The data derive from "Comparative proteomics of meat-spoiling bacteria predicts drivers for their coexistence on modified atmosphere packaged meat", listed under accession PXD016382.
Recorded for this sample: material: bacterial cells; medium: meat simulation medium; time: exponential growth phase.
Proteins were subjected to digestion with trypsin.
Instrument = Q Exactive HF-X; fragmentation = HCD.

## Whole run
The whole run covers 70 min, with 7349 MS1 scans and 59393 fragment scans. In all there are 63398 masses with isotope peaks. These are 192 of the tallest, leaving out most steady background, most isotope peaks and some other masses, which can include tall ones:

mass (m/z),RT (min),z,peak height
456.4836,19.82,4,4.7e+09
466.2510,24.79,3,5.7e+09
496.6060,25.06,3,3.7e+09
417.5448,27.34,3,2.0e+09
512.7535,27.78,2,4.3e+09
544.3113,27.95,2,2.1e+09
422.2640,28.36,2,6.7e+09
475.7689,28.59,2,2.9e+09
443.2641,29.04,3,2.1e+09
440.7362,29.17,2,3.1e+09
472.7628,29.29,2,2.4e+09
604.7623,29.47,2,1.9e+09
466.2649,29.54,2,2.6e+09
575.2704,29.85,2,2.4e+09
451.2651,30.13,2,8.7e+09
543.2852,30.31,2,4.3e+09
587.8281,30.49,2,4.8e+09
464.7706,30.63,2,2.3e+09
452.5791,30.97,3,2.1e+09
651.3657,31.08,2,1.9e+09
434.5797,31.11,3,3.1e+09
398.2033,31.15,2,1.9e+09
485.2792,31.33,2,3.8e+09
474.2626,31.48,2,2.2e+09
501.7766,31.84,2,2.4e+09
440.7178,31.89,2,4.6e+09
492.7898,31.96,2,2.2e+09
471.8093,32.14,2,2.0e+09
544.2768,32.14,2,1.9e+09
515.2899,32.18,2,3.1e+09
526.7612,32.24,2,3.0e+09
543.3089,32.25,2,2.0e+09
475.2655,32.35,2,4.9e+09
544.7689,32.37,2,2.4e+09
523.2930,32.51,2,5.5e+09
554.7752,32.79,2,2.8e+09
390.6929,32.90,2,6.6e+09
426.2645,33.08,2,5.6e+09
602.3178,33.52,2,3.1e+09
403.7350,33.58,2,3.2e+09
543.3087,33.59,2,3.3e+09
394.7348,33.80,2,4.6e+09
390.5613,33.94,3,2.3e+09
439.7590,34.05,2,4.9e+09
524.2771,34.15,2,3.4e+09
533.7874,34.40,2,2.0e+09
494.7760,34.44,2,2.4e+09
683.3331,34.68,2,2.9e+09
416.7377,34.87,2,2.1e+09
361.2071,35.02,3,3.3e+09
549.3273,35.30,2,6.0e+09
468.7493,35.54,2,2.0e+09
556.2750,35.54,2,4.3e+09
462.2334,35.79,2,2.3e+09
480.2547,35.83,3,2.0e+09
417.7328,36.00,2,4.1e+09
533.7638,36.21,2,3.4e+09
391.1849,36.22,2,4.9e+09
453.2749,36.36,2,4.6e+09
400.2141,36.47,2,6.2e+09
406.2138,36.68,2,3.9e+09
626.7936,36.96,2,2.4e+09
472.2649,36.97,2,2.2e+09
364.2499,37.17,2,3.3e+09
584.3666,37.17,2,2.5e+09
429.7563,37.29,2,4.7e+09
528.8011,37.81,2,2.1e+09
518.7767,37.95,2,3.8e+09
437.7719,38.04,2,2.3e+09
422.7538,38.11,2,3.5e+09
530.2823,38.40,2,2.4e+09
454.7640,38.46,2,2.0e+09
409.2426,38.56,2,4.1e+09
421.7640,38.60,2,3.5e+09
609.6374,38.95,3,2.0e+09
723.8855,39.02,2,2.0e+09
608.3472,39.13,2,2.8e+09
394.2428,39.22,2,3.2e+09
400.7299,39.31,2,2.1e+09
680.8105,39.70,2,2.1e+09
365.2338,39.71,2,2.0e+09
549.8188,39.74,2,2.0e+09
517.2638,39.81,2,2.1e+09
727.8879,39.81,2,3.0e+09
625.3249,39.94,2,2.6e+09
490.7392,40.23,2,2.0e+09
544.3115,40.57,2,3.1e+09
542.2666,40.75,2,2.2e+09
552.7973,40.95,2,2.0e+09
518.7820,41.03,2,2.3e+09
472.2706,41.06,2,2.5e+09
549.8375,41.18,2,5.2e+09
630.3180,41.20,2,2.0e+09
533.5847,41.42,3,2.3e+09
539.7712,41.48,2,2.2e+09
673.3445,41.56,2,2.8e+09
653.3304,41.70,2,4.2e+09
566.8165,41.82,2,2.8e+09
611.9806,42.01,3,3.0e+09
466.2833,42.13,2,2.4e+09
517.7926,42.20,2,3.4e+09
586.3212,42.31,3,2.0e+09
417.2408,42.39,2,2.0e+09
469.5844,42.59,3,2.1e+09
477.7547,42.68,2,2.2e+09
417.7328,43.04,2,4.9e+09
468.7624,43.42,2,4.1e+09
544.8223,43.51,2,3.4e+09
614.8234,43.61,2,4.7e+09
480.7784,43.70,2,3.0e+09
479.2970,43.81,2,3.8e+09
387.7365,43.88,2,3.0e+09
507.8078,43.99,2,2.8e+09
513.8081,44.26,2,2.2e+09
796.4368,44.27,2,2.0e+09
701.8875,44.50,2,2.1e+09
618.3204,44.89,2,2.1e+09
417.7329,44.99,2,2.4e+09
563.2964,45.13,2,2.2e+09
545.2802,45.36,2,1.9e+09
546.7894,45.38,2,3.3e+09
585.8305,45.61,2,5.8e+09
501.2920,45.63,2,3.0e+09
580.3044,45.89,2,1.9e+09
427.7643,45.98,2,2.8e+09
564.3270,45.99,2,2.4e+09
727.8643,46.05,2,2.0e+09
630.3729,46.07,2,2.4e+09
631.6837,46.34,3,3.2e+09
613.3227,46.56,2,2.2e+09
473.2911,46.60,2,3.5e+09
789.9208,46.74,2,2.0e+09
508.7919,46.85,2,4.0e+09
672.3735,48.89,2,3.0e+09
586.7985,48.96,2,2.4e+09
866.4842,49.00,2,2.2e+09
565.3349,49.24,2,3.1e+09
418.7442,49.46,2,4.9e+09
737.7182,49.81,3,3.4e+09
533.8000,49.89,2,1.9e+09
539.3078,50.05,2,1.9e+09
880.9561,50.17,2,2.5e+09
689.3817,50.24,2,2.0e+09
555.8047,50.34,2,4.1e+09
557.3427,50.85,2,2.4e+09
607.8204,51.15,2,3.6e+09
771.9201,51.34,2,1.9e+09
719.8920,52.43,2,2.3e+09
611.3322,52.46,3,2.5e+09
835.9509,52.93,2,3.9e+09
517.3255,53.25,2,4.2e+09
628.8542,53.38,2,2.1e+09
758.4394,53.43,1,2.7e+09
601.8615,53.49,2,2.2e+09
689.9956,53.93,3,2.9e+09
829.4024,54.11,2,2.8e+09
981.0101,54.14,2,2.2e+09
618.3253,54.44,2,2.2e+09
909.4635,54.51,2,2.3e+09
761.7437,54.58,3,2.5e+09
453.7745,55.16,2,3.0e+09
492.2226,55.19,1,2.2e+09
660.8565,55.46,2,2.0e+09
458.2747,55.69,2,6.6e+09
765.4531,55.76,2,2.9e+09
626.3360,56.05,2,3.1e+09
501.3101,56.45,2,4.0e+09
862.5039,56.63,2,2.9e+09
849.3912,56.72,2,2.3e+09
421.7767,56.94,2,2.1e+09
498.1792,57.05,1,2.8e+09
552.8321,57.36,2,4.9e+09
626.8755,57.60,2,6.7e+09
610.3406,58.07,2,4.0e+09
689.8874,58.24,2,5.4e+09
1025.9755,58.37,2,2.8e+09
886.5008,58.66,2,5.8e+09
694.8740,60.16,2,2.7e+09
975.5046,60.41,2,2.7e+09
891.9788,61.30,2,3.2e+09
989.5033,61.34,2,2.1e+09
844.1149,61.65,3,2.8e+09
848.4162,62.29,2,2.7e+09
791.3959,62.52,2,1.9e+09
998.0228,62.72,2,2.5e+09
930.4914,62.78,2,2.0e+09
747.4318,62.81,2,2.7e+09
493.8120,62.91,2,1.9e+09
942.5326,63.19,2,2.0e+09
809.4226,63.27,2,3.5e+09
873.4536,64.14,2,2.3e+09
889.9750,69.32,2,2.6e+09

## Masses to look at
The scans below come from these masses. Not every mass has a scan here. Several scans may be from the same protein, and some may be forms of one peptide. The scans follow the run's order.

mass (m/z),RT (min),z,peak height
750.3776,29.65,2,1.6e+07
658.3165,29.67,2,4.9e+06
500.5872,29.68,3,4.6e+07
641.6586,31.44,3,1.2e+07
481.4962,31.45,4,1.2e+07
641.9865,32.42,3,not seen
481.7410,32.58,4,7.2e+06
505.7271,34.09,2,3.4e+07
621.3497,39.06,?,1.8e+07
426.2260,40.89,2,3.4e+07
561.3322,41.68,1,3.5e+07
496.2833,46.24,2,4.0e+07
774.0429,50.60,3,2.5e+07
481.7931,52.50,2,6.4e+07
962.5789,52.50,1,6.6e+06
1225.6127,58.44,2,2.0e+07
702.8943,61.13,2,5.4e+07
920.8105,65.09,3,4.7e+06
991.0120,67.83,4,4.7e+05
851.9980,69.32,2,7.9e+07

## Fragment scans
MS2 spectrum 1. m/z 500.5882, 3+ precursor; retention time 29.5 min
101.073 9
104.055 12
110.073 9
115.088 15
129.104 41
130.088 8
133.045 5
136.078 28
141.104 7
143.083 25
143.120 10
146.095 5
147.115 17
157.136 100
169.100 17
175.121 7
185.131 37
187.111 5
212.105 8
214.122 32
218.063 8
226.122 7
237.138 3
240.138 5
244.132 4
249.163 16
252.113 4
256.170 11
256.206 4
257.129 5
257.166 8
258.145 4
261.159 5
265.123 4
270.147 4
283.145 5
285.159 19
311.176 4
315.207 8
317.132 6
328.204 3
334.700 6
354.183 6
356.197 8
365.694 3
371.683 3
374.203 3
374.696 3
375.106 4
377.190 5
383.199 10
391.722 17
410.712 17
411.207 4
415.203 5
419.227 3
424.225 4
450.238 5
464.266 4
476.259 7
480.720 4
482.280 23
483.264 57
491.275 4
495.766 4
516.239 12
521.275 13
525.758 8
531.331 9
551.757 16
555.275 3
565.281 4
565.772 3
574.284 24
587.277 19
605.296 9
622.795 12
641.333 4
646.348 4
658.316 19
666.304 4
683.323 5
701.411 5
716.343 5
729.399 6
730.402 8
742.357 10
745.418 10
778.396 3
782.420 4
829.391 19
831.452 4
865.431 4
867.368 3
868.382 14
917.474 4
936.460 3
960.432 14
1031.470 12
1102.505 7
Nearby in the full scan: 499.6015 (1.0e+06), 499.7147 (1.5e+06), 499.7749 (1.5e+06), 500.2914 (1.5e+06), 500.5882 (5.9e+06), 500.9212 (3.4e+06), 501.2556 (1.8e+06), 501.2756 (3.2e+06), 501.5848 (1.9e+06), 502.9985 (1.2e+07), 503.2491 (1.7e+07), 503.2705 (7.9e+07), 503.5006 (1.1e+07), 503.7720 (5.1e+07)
Call: AIAAAAAMSHESNQK
Assignment confidence: confident
Alternatives: -
Explained peaks: 101.073: imm(Q), 104.055: imm(M), 110.073: imm(H), 129.104: y1-18, 130.088: y1-17, 147.115: y1, 157.136: a2, 185.131: b2, 214.122: int. AAA, 256.170: b3, 257.166: y2-18, 258.145: y2-17, 285.159: int. AAAA, 371.683: y6^2, 415.203: y7^2, 480.720: y8^2, 516.239: y9^2, 551.757: y10^2, 587.277: y11^2, 605.296: y5, 622.795: y12^2, 658.316: y13^2, 742.357: y6, 829.391: y7, 960.432: y8, 1031.470: y9, 1102.505: y10

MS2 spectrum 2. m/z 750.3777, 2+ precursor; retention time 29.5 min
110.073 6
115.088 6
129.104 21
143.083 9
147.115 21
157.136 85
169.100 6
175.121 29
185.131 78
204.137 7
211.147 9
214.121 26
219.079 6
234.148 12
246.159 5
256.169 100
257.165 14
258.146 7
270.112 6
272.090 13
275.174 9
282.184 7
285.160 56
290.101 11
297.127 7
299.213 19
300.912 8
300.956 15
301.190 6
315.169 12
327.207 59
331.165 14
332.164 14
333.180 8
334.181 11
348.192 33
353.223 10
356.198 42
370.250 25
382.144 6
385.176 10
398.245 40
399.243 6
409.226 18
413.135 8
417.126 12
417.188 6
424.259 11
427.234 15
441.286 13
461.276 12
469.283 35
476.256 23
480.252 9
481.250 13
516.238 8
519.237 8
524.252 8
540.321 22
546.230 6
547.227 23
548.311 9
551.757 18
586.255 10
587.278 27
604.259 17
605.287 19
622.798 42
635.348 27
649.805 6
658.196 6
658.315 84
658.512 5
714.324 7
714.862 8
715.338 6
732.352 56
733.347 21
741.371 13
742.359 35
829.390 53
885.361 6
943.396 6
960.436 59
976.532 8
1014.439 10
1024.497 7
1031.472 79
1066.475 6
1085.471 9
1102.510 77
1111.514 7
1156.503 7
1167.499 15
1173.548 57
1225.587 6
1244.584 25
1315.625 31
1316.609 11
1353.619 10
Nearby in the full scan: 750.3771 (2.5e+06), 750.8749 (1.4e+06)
The same neutral mass as scan 1, at another charge and at about the same time. The peaks in common include scan 1's y8, y9, y9^2, y10, y10^2, y11^2, y12^2 and y13^2.
Call: AIAAAAAMSHESNQK
Assignment confidence: confident
Alternatives: -
Explained peaks: 110.073: imm(H), 115.088: int. AA-28, 129.104: y1-18, 143.083: int. AA, 147.115: y1, 157.136: a2, 185.131: b2, 214.121: int. AAA, 256.169: b3, 257.165: y2-18, 258.146: y2-17, 275.174: y2, 285.160: int. AAAA, 299.213: a4, 327.207: b4, 370.250: a5, 398.245: b5, 441.286: a6, 469.283: b6, 476.256: y4, 516.238: y9^2, 540.321: b7, 551.757: y10^2, 587.278: y11^2, 622.798: y12^2, 649.805: y13-17^2, 658.315: y13^2, 714.862: y14^2, 741.371: precursor-18^2, 742.359: y6, 829.390: y7, 943.396: y8-17, 960.436: y8, 1014.439: y9-17, 1024.497: b11, 1031.472: y9, 1102.510: y10, 1173.548: y11, 1225.587: b13, 1244.584: y12, 1315.625: y13

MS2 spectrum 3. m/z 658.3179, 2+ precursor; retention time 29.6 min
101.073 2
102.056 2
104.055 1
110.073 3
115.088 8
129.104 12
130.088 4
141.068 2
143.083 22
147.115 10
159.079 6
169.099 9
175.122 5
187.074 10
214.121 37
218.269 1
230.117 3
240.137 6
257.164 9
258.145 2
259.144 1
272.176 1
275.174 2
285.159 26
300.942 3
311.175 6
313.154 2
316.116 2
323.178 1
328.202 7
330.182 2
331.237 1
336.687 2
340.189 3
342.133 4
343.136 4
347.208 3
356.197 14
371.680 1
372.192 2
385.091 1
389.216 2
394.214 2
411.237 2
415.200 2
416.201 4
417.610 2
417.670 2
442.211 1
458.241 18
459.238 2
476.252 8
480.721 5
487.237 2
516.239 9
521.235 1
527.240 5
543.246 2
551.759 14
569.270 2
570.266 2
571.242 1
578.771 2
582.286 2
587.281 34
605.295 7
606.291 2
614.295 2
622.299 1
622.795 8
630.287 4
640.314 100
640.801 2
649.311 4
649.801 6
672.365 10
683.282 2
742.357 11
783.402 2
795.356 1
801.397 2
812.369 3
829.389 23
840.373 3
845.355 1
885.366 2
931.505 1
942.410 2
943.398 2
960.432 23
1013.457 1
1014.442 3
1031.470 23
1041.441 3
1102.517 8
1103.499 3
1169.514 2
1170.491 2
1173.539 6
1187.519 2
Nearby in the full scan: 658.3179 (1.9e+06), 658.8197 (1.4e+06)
Against scan 2, the neutral mass is about 184.12 Da lighter. The two peak together, so the shorter may have broken off the longer in the ion source. The peaks in common include that scan's y8, y9, y9^2, y10, y10^2, y11, y11^2 and y12^2. Shifted by that mass: scan 2's b4 to 143.083 (b2 here), b5 to 214.121 (b3 here), b6 to 285.159 (b4 here), b7 to 356.197 (b5 here), b11 to 840.373 (b9 here).
Call: AAAAAMSHESNQK
Assignment confidence: confident
Alternatives: -
Explained peaks: 101.073: imm(Q), 102.056: imm(E), 104.055: imm(M), 110.073: imm(H), 115.088: a2, 129.104: y1-18, 130.088: y1-17, 143.083: b2, 147.115: y1, 214.121: b3, 257.164: y2-18, 258.145: y2-17, 275.174: y2, 285.159: b4, 328.202: a5, 356.197: b5, 371.680: y6^2, 372.192: y3-17, 389.216: y3, 415.200: y7^2, 458.241: y4-18, 476.252: y4, 480.721: y8^2, 487.237: b6, 516.239: y9^2, 521.235: b11^2, 543.246: y10-17^2, 551.759: y10^2, 587.281: y11^2, 605.295: y5, 622.795: y12^2, 649.311: precursor-18^2, 649.801: precursor-17^2, 742.357: y6, 812.369: y7-17, 829.389: y7, 840.373: b9, 943.398: y8-17, 960.432: y8, 1013.457: y9-18, 1014.442: y9-17, 1031.470: y9, 1102.517: y10, 1169.514: b12, 1173.539: y11

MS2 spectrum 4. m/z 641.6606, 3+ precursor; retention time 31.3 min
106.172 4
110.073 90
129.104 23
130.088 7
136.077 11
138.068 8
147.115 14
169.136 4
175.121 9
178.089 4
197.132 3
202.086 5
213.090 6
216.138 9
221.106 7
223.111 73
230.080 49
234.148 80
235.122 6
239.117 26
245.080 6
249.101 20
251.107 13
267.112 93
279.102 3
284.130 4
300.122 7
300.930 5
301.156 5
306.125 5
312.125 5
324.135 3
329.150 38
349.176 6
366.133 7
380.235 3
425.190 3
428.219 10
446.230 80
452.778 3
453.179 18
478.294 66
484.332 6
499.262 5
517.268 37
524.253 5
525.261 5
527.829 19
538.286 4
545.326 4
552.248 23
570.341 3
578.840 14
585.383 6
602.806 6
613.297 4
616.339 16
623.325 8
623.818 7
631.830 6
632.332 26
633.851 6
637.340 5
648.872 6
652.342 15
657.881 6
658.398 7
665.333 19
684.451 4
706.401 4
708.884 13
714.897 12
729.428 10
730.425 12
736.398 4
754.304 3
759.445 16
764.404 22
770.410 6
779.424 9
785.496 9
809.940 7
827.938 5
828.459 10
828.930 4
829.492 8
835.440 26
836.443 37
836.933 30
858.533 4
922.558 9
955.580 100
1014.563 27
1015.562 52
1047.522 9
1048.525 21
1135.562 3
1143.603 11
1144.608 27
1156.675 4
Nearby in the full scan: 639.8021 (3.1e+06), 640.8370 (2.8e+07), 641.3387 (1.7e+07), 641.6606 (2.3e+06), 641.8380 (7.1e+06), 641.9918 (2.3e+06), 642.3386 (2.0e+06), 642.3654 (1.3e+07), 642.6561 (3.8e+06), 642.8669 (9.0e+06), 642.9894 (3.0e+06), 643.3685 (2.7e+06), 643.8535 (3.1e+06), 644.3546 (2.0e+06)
Call: SYDENGTPHHTVTPIVR
Assignment confidence: confident
Alternatives: -
Explained peaks: 110.073: imm(H), 136.077: imm(Y), 175.121: y1, 223.111: a2, 251.107: b2, 366.133: b3, 452.778: y8-18^2, 484.332: y4, 578.840: y10^2, 585.383: y5, 648.872: y12-18^2, 657.881: y12^2, 684.451: y6, 714.897: y13^2, 770.410: y14-18^2, 779.424: y14^2, 785.496: y7, 827.938: y15-18^2, 836.933: y15^2, 922.558: y8, 1156.675: y10
Likely co-fragmented peptide: HEGEVIVAPDSK/2 at m/z 640.84, with 147.115: y1, 234.148: y2, 267.112: b2, 324.135: b3, 349.176: y3, 446.230: y4, 453.179: b4, 517.268: y5, 552.248: b5, 616.339: y6, 665.333: b6, 729.428: y7, 764.404: b7, 835.440: b8, 1014.563: y10, 1047.522: b10, 1143.603: y11

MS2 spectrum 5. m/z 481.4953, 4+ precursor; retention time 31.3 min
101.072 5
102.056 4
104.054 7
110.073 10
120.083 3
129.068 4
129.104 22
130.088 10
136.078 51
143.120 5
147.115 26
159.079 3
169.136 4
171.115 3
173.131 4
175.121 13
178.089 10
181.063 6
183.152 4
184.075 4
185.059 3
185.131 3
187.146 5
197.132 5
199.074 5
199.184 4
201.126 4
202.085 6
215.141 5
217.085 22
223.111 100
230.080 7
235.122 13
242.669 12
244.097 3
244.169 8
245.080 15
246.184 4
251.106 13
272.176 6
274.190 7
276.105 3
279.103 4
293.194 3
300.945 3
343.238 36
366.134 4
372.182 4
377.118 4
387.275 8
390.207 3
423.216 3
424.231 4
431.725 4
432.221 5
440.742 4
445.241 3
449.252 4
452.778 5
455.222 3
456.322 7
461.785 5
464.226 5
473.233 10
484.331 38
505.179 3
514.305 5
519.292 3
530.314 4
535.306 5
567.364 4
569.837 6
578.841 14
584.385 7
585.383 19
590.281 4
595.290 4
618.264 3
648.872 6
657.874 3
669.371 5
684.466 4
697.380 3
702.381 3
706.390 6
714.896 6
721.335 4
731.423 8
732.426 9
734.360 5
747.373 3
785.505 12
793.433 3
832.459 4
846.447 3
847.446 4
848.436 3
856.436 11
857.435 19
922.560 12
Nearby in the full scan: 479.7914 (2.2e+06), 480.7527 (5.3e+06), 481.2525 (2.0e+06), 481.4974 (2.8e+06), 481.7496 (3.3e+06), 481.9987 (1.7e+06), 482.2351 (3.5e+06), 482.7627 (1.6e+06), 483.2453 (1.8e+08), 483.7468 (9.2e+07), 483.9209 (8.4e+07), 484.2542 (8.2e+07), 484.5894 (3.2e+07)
The same neutral mass as scan 4, in a different charge state and at about the same time. Recurring here: that scan's y1, y4, y5, y7, y8, y10^2, y12^2 and y13^2.
Call: SYDENGTPHHTVTPIVR
Assignment confidence: confident
Alternatives: -
Explained peaks: 102.056: imm(E), 110.073: imm(H), 136.078: imm(Y), 159.079: int. GT, 173.131: int. TV-28, 175.121: y1, 201.126: int. TV, 217.085: int. DE-28, 223.111: a2, 235.122: int. PH, 242.669: y4^2, 244.097: int. EN, 245.080: int. DE, 251.106: b2, 274.190: y2, 279.103: int. YD, 293.194: y5^2, 366.134: b3, 372.182: int. PHH, 387.275: y3, 452.778: y8-18^2, 461.785: y8^2, 473.233: int. TPHH, 484.331: y4, 530.314: y9^2, 567.364: y5-18, 569.837: y10-18^2, 578.841: y10^2, 585.383: y5, 648.872: y12-18^2, 657.874: y12^2, 706.390: y13-17^2, 714.896: y13^2, 785.505: y7, 922.560: y8

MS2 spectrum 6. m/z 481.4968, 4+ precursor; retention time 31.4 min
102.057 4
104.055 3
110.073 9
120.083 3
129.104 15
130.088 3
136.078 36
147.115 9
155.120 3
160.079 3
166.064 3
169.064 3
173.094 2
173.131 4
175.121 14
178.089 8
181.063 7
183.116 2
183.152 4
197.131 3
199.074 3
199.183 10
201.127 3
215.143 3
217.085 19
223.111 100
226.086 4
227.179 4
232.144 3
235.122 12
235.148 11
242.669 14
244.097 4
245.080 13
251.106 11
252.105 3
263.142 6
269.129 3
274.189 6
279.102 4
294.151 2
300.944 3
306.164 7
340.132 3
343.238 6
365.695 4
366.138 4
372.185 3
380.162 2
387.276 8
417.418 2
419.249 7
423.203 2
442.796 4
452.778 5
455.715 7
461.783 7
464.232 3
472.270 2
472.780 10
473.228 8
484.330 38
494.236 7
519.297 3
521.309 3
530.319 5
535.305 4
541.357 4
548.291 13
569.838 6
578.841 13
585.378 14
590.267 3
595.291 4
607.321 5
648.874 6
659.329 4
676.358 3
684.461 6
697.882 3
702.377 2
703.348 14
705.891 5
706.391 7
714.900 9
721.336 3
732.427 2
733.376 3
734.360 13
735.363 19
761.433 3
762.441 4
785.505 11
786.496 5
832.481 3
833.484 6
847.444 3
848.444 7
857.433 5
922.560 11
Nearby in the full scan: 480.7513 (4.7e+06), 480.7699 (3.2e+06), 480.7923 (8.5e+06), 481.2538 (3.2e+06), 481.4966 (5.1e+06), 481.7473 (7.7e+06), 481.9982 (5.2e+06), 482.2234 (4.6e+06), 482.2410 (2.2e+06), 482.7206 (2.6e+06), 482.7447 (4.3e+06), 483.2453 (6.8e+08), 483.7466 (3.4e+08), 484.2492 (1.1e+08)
Same neutral mass as scan 4, in a different charge state and at about the same time. The peaks in common include that scan's b3, y1, y4, y5, y7, y8, y10^2 and y13^2.
Call: SYDENGTPHHTVTPIVR
Assignment confidence: confident
Alternatives: -
Explained peaks: 102.057: imm(E), 110.073: imm(H), 136.078: imm(Y), 173.131: int. TV-28, 175.121: y1, 183.116: int. TV-18, 201.127: int. TV, 217.085: int. DE-28, 223.111: a2, 226.086: int. EN-18, 235.122: int. PH, 242.669: y4^2, 244.097: int. EN, 245.080: int. DE, 251.106: b2, 274.189: y2, 279.102: int. YD, 366.138: b3, 372.185: int. PHH, 380.162: b10^3, 387.276: y3, 452.778: y8-18^2, 461.783: y8^2, 473.228: int. TPHH, 484.330: y4, 521.309: y9-18^2, 569.838: y10-18^2, 578.841: y10^2, 585.378: y5, 648.874: y12-18^2, 705.891: y13-18^2, 706.391: y13-17^2, 714.900: y13^2, 785.505: y7, 922.560: y8

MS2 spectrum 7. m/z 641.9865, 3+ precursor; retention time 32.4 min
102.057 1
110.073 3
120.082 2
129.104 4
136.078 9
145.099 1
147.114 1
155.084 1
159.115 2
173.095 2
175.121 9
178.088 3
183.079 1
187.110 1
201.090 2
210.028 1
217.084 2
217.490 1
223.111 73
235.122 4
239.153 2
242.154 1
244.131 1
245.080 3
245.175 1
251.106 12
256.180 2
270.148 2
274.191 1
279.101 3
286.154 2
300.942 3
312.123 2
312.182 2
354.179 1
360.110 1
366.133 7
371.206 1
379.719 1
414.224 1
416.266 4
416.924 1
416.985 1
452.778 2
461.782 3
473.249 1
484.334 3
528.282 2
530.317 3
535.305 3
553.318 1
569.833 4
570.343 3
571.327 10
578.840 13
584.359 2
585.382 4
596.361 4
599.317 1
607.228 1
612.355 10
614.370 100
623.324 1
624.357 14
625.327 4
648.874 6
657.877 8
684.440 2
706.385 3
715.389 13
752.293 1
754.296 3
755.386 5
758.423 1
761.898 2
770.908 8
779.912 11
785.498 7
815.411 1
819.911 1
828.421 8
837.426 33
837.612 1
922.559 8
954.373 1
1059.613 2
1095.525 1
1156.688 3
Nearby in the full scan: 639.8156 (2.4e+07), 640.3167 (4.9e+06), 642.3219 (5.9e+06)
Call: SYDEDGTPHHTVTPIVR
Assignment confidence: confident
Alternatives: -
Explained peaks: 102.057: imm(E), 110.073: imm(H), 136.078: imm(Y), 175.121: y1, 217.084: int. DE-28, 223.111: a2, 235.122: int. PH, 245.080: int. DE, 251.106: b2, 256.180: y2-18, 274.191: y2, 279.101: int. YD, 360.110: int. DED, 366.133: b3, 452.778: y8-18^2, 461.782: y8^2, 484.334: y4, 530.317: y9^2, 569.833: y10-18^2, 578.840: y10^2, 585.382: y5, 648.874: y12-18^2, 657.877: y12^2, 706.385: y13-18^2, 715.389: y13^2, 770.908: y14-18^2, 779.912: y14^2, 785.498: y7, 828.421: y15-18^2, 837.426: y15^2, 922.559: y8, 1059.613: y9

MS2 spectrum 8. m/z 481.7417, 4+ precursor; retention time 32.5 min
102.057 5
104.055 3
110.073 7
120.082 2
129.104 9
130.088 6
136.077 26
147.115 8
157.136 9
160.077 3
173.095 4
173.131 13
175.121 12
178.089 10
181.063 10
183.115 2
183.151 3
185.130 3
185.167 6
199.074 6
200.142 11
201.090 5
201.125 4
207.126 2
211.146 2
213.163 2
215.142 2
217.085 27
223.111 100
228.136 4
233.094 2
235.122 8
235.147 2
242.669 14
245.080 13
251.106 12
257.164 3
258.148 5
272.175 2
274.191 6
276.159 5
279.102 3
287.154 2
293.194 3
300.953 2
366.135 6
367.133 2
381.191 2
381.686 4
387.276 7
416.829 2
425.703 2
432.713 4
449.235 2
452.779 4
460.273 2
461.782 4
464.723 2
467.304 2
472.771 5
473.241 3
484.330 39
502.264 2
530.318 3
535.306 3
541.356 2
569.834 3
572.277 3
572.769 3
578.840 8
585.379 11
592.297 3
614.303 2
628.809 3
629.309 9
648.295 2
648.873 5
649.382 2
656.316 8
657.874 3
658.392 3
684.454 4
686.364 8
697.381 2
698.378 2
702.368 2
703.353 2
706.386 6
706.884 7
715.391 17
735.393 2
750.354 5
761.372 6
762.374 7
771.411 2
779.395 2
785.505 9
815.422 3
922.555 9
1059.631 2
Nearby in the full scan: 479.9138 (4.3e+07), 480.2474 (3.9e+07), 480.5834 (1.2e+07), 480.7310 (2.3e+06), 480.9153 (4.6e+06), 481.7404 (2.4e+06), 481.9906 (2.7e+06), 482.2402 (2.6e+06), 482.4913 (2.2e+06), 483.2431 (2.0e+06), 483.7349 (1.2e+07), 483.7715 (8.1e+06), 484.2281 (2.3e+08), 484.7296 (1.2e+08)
The same neutral mass as scan 7, at another charge and at about the same time. The peaks in common include that scan's y5, y7, y8, y8^2, y9^2, y10^2, y12^2 and y13^2.
Call: SYDEDGTPHHTVTPIVR
Assignment confidence: confident
Alternatives: -
Explained peaks: 102.057: imm(E), 110.073: imm(H), 136.077: imm(Y), 173.131: int. TV-28, 175.121: y1, 183.115: int. TV-18, 183.151: int. PI-28, 185.167: int. IV-28, 201.125: int. TV, 207.126: int. PH-28, 211.146: int. PI, 213.163: int. IV, 217.085: int. DE-28, 223.111: a2, 233.094: b2-18, 235.122: int. PH, 242.669: y4^2, 245.080: int. DE, 251.106: b2, 257.164: y2-17, 274.191: y2, 279.102: int. YD, 293.194: y5^2, 366.135: b3, 387.276: y3, 452.779: y8-18^2, 461.782: y8^2, 467.304: y4-17, 484.330: y4, 530.318: y9^2, 569.834: y10-18^2, 578.840: y10^2, 585.379: y5, 648.873: y12-18^2, 657.874: y12^2, 684.454: y6, 706.386: y13-18^2, 706.884: y13-18^2 13C, 715.391: y13^2, 785.505: y7, 922.555: y8

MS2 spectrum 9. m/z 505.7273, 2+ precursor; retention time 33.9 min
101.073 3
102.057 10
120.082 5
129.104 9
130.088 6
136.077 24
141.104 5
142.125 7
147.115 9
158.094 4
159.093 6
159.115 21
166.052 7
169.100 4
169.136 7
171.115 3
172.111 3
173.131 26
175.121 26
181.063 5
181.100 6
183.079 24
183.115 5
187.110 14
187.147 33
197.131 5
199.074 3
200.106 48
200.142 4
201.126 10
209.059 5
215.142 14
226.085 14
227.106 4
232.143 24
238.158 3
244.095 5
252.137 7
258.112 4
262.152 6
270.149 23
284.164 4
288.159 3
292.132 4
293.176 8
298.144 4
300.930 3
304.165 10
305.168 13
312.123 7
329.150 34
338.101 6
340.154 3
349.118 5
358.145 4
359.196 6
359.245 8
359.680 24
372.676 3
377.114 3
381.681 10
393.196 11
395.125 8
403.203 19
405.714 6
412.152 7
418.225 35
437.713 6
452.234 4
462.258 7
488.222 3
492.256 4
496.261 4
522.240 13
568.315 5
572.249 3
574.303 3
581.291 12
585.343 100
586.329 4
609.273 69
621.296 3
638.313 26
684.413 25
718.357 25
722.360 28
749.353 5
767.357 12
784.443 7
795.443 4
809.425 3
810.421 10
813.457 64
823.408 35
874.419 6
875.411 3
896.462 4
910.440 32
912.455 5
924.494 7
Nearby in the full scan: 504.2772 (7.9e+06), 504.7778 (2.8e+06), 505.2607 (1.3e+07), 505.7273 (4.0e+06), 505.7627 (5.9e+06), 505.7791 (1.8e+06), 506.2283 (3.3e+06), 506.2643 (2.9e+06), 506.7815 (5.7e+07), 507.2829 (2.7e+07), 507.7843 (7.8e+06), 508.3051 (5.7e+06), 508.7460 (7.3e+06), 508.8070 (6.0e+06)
Call: ENEGYWGR
Assignment confidence: confident
Alternatives: -
Explained peaks: 102.057: a1, 136.077: imm(Y), 158.094: y1-17, 159.093: imm(W), 175.121: y1, 226.085: b2-18, 232.143: y2, 244.095: b2, 412.152: b4-18, 418.225: y3, 581.291: y4, 638.313: y5, 749.353: y6-18, 767.357: y6

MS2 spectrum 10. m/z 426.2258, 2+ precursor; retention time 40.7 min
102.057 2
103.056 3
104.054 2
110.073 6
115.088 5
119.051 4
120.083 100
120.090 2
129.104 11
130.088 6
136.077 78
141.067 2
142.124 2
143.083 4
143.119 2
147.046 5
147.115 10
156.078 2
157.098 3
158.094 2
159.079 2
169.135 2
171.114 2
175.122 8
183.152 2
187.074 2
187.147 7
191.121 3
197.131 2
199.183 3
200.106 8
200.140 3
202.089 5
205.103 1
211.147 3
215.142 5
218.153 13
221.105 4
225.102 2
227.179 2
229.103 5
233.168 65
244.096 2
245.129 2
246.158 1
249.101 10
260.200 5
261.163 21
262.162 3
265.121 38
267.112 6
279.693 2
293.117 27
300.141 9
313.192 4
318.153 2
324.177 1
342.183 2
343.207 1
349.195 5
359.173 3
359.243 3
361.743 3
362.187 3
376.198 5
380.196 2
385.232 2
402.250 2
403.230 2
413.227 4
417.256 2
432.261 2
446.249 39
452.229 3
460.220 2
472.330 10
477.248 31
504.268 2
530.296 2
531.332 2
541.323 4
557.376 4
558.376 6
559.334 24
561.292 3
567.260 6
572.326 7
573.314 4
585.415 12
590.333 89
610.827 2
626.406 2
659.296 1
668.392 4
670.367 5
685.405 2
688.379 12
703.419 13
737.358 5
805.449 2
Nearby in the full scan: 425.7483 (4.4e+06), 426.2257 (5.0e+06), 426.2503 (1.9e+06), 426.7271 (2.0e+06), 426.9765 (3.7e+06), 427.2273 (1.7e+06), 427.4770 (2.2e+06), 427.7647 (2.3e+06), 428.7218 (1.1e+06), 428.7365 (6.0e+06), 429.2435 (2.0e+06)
Call: YELPMAK
Assignment confidence: confident
Alternatives: -
Explained peaks: 102.057: imm(E), 104.054: imm(M), 129.104: y1-18, 130.088: y1-17, 136.077: imm(Y), 147.115: y1, 200.140: y2-18, 218.153: y2, 265.121: a2, 293.117: b2, 300.141: int. PMA, 349.195: y3, 413.227: int. LPMA, 446.249: y4, 559.334: y5, 670.367: y6-18, 688.379: y6

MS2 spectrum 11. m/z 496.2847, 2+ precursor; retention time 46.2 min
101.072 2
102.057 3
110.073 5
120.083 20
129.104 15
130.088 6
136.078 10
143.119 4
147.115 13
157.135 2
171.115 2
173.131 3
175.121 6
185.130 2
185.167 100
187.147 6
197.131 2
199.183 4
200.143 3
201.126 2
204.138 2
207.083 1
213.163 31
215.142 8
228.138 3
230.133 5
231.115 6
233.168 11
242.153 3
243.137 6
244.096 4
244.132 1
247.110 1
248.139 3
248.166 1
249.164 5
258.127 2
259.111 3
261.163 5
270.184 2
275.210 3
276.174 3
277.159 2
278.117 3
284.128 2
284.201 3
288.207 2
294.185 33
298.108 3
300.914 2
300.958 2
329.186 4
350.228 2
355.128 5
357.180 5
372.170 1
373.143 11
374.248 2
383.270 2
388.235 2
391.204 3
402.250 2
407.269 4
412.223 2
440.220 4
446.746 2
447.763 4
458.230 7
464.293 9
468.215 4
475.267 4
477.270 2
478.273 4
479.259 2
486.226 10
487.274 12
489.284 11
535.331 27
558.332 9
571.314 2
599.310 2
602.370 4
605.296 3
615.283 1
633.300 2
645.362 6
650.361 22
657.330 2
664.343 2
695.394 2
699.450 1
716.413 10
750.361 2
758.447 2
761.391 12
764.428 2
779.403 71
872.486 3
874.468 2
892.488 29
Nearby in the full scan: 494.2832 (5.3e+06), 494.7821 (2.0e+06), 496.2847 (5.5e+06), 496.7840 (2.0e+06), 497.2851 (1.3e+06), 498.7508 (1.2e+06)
Call: VLEDAGIFK
Assignment confidence: confident
Alternatives: -
Explained peaks: 102.057: imm(E), 120.083: imm(F), 129.104: y1-18, 130.088: y1-17, 143.119: int. GI-28, 147.115: y1, 171.115: int. GI, 185.167: a2, 213.163: b2, 215.142: int. LE-28, 233.168: int. IF-28, 242.153: int. AGI, 243.137: int. LE, 244.096: int. DAG, 261.163: int. IF, 276.174: y2-18, 277.159: y2-17, 294.185: y2, 357.180: int. DAGI, 373.143: int. EDAG, 407.269: y3, 446.746: y8^2, 464.293: y4, 487.274: precursor-18^2, 535.331: y5, 650.361: y6, 761.391: y7-18, 779.403: y7, 892.488: y8

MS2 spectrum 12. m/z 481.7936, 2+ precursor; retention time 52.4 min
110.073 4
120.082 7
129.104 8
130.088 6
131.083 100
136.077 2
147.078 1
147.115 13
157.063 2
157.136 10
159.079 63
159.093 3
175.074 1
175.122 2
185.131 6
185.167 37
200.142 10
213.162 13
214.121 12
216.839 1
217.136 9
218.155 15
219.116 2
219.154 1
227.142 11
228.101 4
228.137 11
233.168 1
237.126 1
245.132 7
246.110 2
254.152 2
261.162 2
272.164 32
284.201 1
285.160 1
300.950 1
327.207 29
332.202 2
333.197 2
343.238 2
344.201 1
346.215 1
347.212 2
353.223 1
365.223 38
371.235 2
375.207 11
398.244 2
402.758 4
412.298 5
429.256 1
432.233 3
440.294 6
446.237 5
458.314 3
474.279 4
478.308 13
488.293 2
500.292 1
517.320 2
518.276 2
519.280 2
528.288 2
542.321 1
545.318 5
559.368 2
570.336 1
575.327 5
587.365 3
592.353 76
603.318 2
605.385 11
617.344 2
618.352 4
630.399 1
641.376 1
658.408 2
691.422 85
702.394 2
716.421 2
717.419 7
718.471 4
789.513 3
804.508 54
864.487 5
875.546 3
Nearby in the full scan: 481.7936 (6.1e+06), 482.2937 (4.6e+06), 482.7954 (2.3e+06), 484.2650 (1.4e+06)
Call: SALVNIFAK
Assignment confidence: confident
Alternatives: -
Explained peaks: 120.082: imm(F), 129.104: y1-18, 130.088: y1-17, 131.083: a2, 147.115: y1, 157.136: int. AL-28, 159.079: b2, 185.131: int. AL, 185.167: int. LV-28, 200.142: y2-18, 213.162: int. LV, 214.121: int. VN, 218.155: y2, 219.116: int. FA, 228.137: int. NI, 233.168: int. IF-28, 254.152: b3-18, 261.162: int. IF, 272.164: b3, 284.201: int. ALV, 327.207: int. LVN, 332.202: int. IFA, 343.238: a4, 346.215: y6^2, 347.212: y3-18, 353.223: b4-18, 365.223: y3, 371.235: b4, 375.207: int. NIF, 398.244: int. ALVN, 402.758: y7^2, 440.294: int. LVNI, 474.279: int. VNIF, 478.308: y4, 575.327: y5-17, 592.353: y5, 691.422: y6, 804.508: y7, 875.546: y8

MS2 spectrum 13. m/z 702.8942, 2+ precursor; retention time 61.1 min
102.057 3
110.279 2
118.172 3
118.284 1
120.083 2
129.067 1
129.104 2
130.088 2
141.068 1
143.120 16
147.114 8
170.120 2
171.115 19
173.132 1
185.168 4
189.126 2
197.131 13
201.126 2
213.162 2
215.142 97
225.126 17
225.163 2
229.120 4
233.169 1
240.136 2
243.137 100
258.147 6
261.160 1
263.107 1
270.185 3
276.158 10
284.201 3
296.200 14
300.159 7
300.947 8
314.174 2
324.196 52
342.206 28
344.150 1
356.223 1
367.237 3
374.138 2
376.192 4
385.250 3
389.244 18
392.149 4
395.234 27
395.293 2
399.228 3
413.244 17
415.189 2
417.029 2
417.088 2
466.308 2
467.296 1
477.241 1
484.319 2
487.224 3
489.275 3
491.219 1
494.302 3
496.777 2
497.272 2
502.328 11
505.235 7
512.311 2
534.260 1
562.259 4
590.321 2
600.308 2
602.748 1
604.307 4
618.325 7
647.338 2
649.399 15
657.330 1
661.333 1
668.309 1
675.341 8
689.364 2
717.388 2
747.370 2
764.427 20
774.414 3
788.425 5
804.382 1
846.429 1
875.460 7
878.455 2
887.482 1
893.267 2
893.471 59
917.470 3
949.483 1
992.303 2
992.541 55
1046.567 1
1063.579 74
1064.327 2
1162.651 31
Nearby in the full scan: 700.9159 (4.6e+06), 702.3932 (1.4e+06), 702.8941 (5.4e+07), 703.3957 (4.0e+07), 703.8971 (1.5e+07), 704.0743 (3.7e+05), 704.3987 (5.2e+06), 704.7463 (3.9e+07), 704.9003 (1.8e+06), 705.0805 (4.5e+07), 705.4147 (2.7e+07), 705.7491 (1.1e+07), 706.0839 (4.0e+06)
Call: ELVAVEDFLLEK
Assignment confidence: confident
Alternatives: -
Explained peaks: 102.057: a1, 120.083: imm(F), 129.104: y1-18, 130.088: y1-17, 143.120: int. VA-28, 147.114: y1, 171.115: int. VA, 185.168: int. LV-28, 201.126: int. VE-28, 213.162: int. LV, 215.142: a2, 225.126: b2-18, 229.120: int. VE, 233.169: int. FL-28, 243.137: b2, 258.147: y2-18, 261.160: int. FL, 263.107: int. DF, 270.185: int. VAV, 276.158: y2, 284.201: int. LVA, 300.159: int. AVE, 324.196: b3-18, 342.206: b3, 344.150: int. VED, 356.223: int. LLE, 374.138: int. EDF-18, 376.192: int. DFL, 385.250: a4, 389.244: y3, 392.149: int. EDF, 395.234: b4-18, 399.228: int. VAVE, 413.244: b4, 415.189: int. AVED, 484.319: y4-18, 489.275: int. DFLL, 491.219: int. VEDF, 494.302: b5-18, 496.777: y8^2, 502.328: y4, 505.235: int. EDFL, 512.311: b5, 649.399: y5, 764.427: y6, 875.460: y7-18, 893.471: y7, 992.541: y8, 1063.579: y9, 1162.651: y10

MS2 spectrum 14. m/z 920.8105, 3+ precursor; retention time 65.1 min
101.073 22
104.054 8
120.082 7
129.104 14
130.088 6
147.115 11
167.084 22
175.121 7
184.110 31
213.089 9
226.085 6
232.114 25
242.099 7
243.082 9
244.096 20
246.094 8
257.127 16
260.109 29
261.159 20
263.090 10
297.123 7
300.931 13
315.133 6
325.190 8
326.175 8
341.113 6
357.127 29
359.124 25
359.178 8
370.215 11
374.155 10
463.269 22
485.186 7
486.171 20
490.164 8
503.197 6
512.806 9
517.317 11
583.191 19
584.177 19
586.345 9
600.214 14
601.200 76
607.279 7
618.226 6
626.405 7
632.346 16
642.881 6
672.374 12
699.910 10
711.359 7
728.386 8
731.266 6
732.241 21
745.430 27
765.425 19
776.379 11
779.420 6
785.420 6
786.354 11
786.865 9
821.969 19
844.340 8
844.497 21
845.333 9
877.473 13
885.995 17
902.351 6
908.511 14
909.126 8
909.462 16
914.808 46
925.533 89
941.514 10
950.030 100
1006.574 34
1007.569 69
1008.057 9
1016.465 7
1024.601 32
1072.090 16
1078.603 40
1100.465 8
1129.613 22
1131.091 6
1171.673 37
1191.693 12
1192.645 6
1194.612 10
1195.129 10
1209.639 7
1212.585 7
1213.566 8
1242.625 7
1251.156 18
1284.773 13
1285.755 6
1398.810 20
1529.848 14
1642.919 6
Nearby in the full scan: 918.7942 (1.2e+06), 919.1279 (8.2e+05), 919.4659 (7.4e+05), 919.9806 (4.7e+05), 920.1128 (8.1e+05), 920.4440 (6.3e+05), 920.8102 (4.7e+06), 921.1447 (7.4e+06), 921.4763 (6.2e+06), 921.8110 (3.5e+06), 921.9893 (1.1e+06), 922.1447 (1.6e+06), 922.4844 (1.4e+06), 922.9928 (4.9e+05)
Call: QMNEDMLGAQLMNLFVPRPSQVNK
Assignment confidence: fairly confident
Alternatives: -
Explained peaks: 101.073: a1, 104.054: imm(M), 120.082: imm(F), 129.104: y1-18, 130.088: y1-17, 147.115: y1, 226.085: int. NE-18, 232.114: a2, 242.099: b2-18, 243.082: b2-17, 244.096: int. NE, 246.094: int. MN, 257.127: int. GAQ, 260.109: b2, 261.159: y2, 341.113: int. NED-18, 357.127: b3-17, 359.124: int. NED, 359.178: int. LMN, 370.215: int. LGAQ, 374.155: b3, 463.269: y8^2, 485.186: b4-18, 486.171: b4-17, 490.164: int. MNED, 503.197: b4, 512.806: y9^2, 586.345: y10^2, 600.214: b5-18, 601.200: b5-17, 618.226: b5, 642.881: y11^2, 672.374: y6, 699.910: y12^2, 731.266: b6-18, 732.241: b6-17, 765.425: y13^2, 821.969: y14^2, 844.340: b7-18, 845.333: b7-17, 885.995: y15^2, 902.351: b8-17, 908.511: y8-17, 914.808: precursor-18^3, 925.533: y8, 941.514: y17-17^2, 950.030: y17^2, 1006.574: y18^2, 1007.569: y9-17, 1024.601: y9, 1072.090: y19^2, 1100.465: b10-18, 1129.613: y20^2, 1171.673: y10, 1242.625: y22-17^2, 1251.156: y22^2, 1284.773: y11, 1398.810: y12, 1529.848: y13, 1642.919: y14

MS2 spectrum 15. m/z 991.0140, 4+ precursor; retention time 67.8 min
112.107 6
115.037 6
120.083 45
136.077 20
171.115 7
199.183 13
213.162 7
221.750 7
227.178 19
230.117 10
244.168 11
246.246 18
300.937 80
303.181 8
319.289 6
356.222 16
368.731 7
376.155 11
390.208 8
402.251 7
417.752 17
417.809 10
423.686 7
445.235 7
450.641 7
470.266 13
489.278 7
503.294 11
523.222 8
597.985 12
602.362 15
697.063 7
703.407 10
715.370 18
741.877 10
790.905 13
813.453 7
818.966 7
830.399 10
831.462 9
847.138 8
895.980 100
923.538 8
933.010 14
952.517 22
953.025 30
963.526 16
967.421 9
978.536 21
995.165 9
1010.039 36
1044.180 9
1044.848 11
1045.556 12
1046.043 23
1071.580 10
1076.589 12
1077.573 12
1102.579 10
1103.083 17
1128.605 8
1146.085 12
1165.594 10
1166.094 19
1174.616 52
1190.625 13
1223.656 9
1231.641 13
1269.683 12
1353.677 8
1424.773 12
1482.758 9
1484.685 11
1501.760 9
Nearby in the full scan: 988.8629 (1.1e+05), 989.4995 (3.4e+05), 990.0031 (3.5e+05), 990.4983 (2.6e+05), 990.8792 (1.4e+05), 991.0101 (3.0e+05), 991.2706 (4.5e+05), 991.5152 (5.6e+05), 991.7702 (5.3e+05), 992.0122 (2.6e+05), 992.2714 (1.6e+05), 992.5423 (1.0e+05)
Call: LLEFVTQFPDYFIGSNADLPIVGGSILSHDHFQAGR
Assignment confidence: confident
Alternatives: -
Explained peaks: 120.083: imm(F), 136.077: imm(Y), 171.115: int. IG, 199.183: a2, 213.162: int. IV, 227.178: b2, 230.117: int. TQ, 303.181: y3, 356.222: b3, 376.155: int. PDY, 390.208: int. LEF, 489.278: int. LEFV, 503.294: b4, 523.222: int. FPDY, 602.362: b5, 703.407: b6, 715.370: y6, 790.905: y15^2, 813.453: b7-18, 830.399: y7, 831.462: b7, 895.980: y17^2, 952.517: y18^2, 953.025: y18^2 13C, 978.536: b8, 995.165: y28^3, 1010.039: y19^2, 1044.180: y29^3, 1045.556: y20^2, 1102.579: y21^2, 1103.083: y21^2 13C, 1146.085: y22^2, 1165.594: y23-18^2, 1166.094: y23-17^2, 1174.616: y23^2, 1190.625: b10, 1353.677: b11, 1482.758: b12-18

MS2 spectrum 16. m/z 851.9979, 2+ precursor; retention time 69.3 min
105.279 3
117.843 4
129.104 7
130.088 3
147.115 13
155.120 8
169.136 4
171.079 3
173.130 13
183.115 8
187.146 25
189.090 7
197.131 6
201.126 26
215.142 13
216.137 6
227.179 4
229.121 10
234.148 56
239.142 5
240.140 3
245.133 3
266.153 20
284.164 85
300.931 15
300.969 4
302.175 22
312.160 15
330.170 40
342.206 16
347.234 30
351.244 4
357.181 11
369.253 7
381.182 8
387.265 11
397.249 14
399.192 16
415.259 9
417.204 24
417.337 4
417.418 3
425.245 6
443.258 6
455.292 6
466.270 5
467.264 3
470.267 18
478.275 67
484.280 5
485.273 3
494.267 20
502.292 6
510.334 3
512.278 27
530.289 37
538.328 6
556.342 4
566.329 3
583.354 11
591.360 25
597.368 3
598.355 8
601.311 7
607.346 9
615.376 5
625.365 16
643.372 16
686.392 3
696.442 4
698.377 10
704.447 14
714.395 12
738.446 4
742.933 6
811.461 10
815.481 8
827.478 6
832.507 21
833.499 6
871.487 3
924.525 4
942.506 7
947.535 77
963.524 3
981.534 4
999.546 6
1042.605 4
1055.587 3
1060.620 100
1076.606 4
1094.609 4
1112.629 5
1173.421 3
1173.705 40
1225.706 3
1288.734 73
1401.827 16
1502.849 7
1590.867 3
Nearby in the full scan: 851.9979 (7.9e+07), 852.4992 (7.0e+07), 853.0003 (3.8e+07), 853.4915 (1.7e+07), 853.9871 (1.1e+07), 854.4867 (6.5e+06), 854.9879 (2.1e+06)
Call: LSTLDILDQLIMLSK
Assignment confidence: confident
Alternatives: -
Explained peaks: 129.104: y1-18, 130.088: y1-17, 147.115: y1, 171.079: int. ST-18, 173.130: a2, 183.115: b2-18, 187.146: int. TL-28, 189.090: int. ST, 197.131: int. TL-18, 201.126: b2, 215.142: int. TL, 216.137: y2-18, 227.179: int. IL, 229.121: int. LD, 234.148: y2, 245.133: int. IM, 284.164: b3-18, 302.175: b3, 312.160: int. TLD-18, 330.170: int. TLD, 342.206: int. LDI, 347.234: y3, 357.181: int. LDQ, 387.265: a4, 397.249: b4-18, 415.259: b4, 417.204: int. STLD, 443.258: int. TLDI, 455.292: int. LDIL, 470.267: int. ILDQ, 478.275: y4, 502.292: a5, 512.278: b5-18, 530.289: b5, 591.360: y5, 615.376: a6, 625.365: b6-18, 643.372: b6, 704.447: y6, 738.446: b7-18, 742.933: y13-18^2, 815.481: y7-17, 832.507: y7, 871.487: b8, 947.535: y8, 981.534: b9-18, 999.546: b9, 1042.605: y9-18, 1060.620: y9, 1112.629: b10, 1173.705: y10, 1288.734: y11, 1401.827: y12

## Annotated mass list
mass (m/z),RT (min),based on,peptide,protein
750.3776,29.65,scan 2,AIAAAAAMSHESNQK,galT
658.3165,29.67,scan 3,AAAAAMSHESNQK,galT
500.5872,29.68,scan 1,AIAAAAAMSHESNQK,galT
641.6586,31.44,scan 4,SYDENGTPHHTVTPIVR,galT
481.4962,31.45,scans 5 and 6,SYDENGTPHHTVTPIVR,galT
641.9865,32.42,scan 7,SYDEDGTPHHTVTPIVR,galT (or a close relative)
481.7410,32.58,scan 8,SYDEDGTPHHTVTPIVR,galT (or a close relative)
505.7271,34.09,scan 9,ENEGYWGR,galT
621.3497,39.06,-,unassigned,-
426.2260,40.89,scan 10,YELPMAK,galT
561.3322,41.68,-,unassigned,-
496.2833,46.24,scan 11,VLEDAGIFK,galT
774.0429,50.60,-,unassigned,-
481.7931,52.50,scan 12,SALVNIFAK,galT
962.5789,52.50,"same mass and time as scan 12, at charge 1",SALVNIFAK,galT
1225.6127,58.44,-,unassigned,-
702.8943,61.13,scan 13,ELVAVEDFLLEK,galT
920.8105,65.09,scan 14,QMNEDMLGAQLMNLFVPRPSQVNK,galT
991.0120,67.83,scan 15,LLEFVTQFPDYFIGSNADLPIVGGSILSHDHFQAGR,galT
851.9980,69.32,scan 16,LSTLDILDQLIMLSK,galT

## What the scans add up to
- Scans 1, 2, 3, 4, 5, 6, 7, 8, 9, 10, 11, 12, 13, 14, 15 and 16: 12 peptides of Galactose-1-phosphate uridylyltransferase (galT, A0A9Q3SZB6). These scans cover residues 4-12, 53-67, 76-99, 161-175, 186-193, 248-290, 350-366, 424-435 and 476-484 of its 501 residues. 1 of the peptides could also come from a close relative.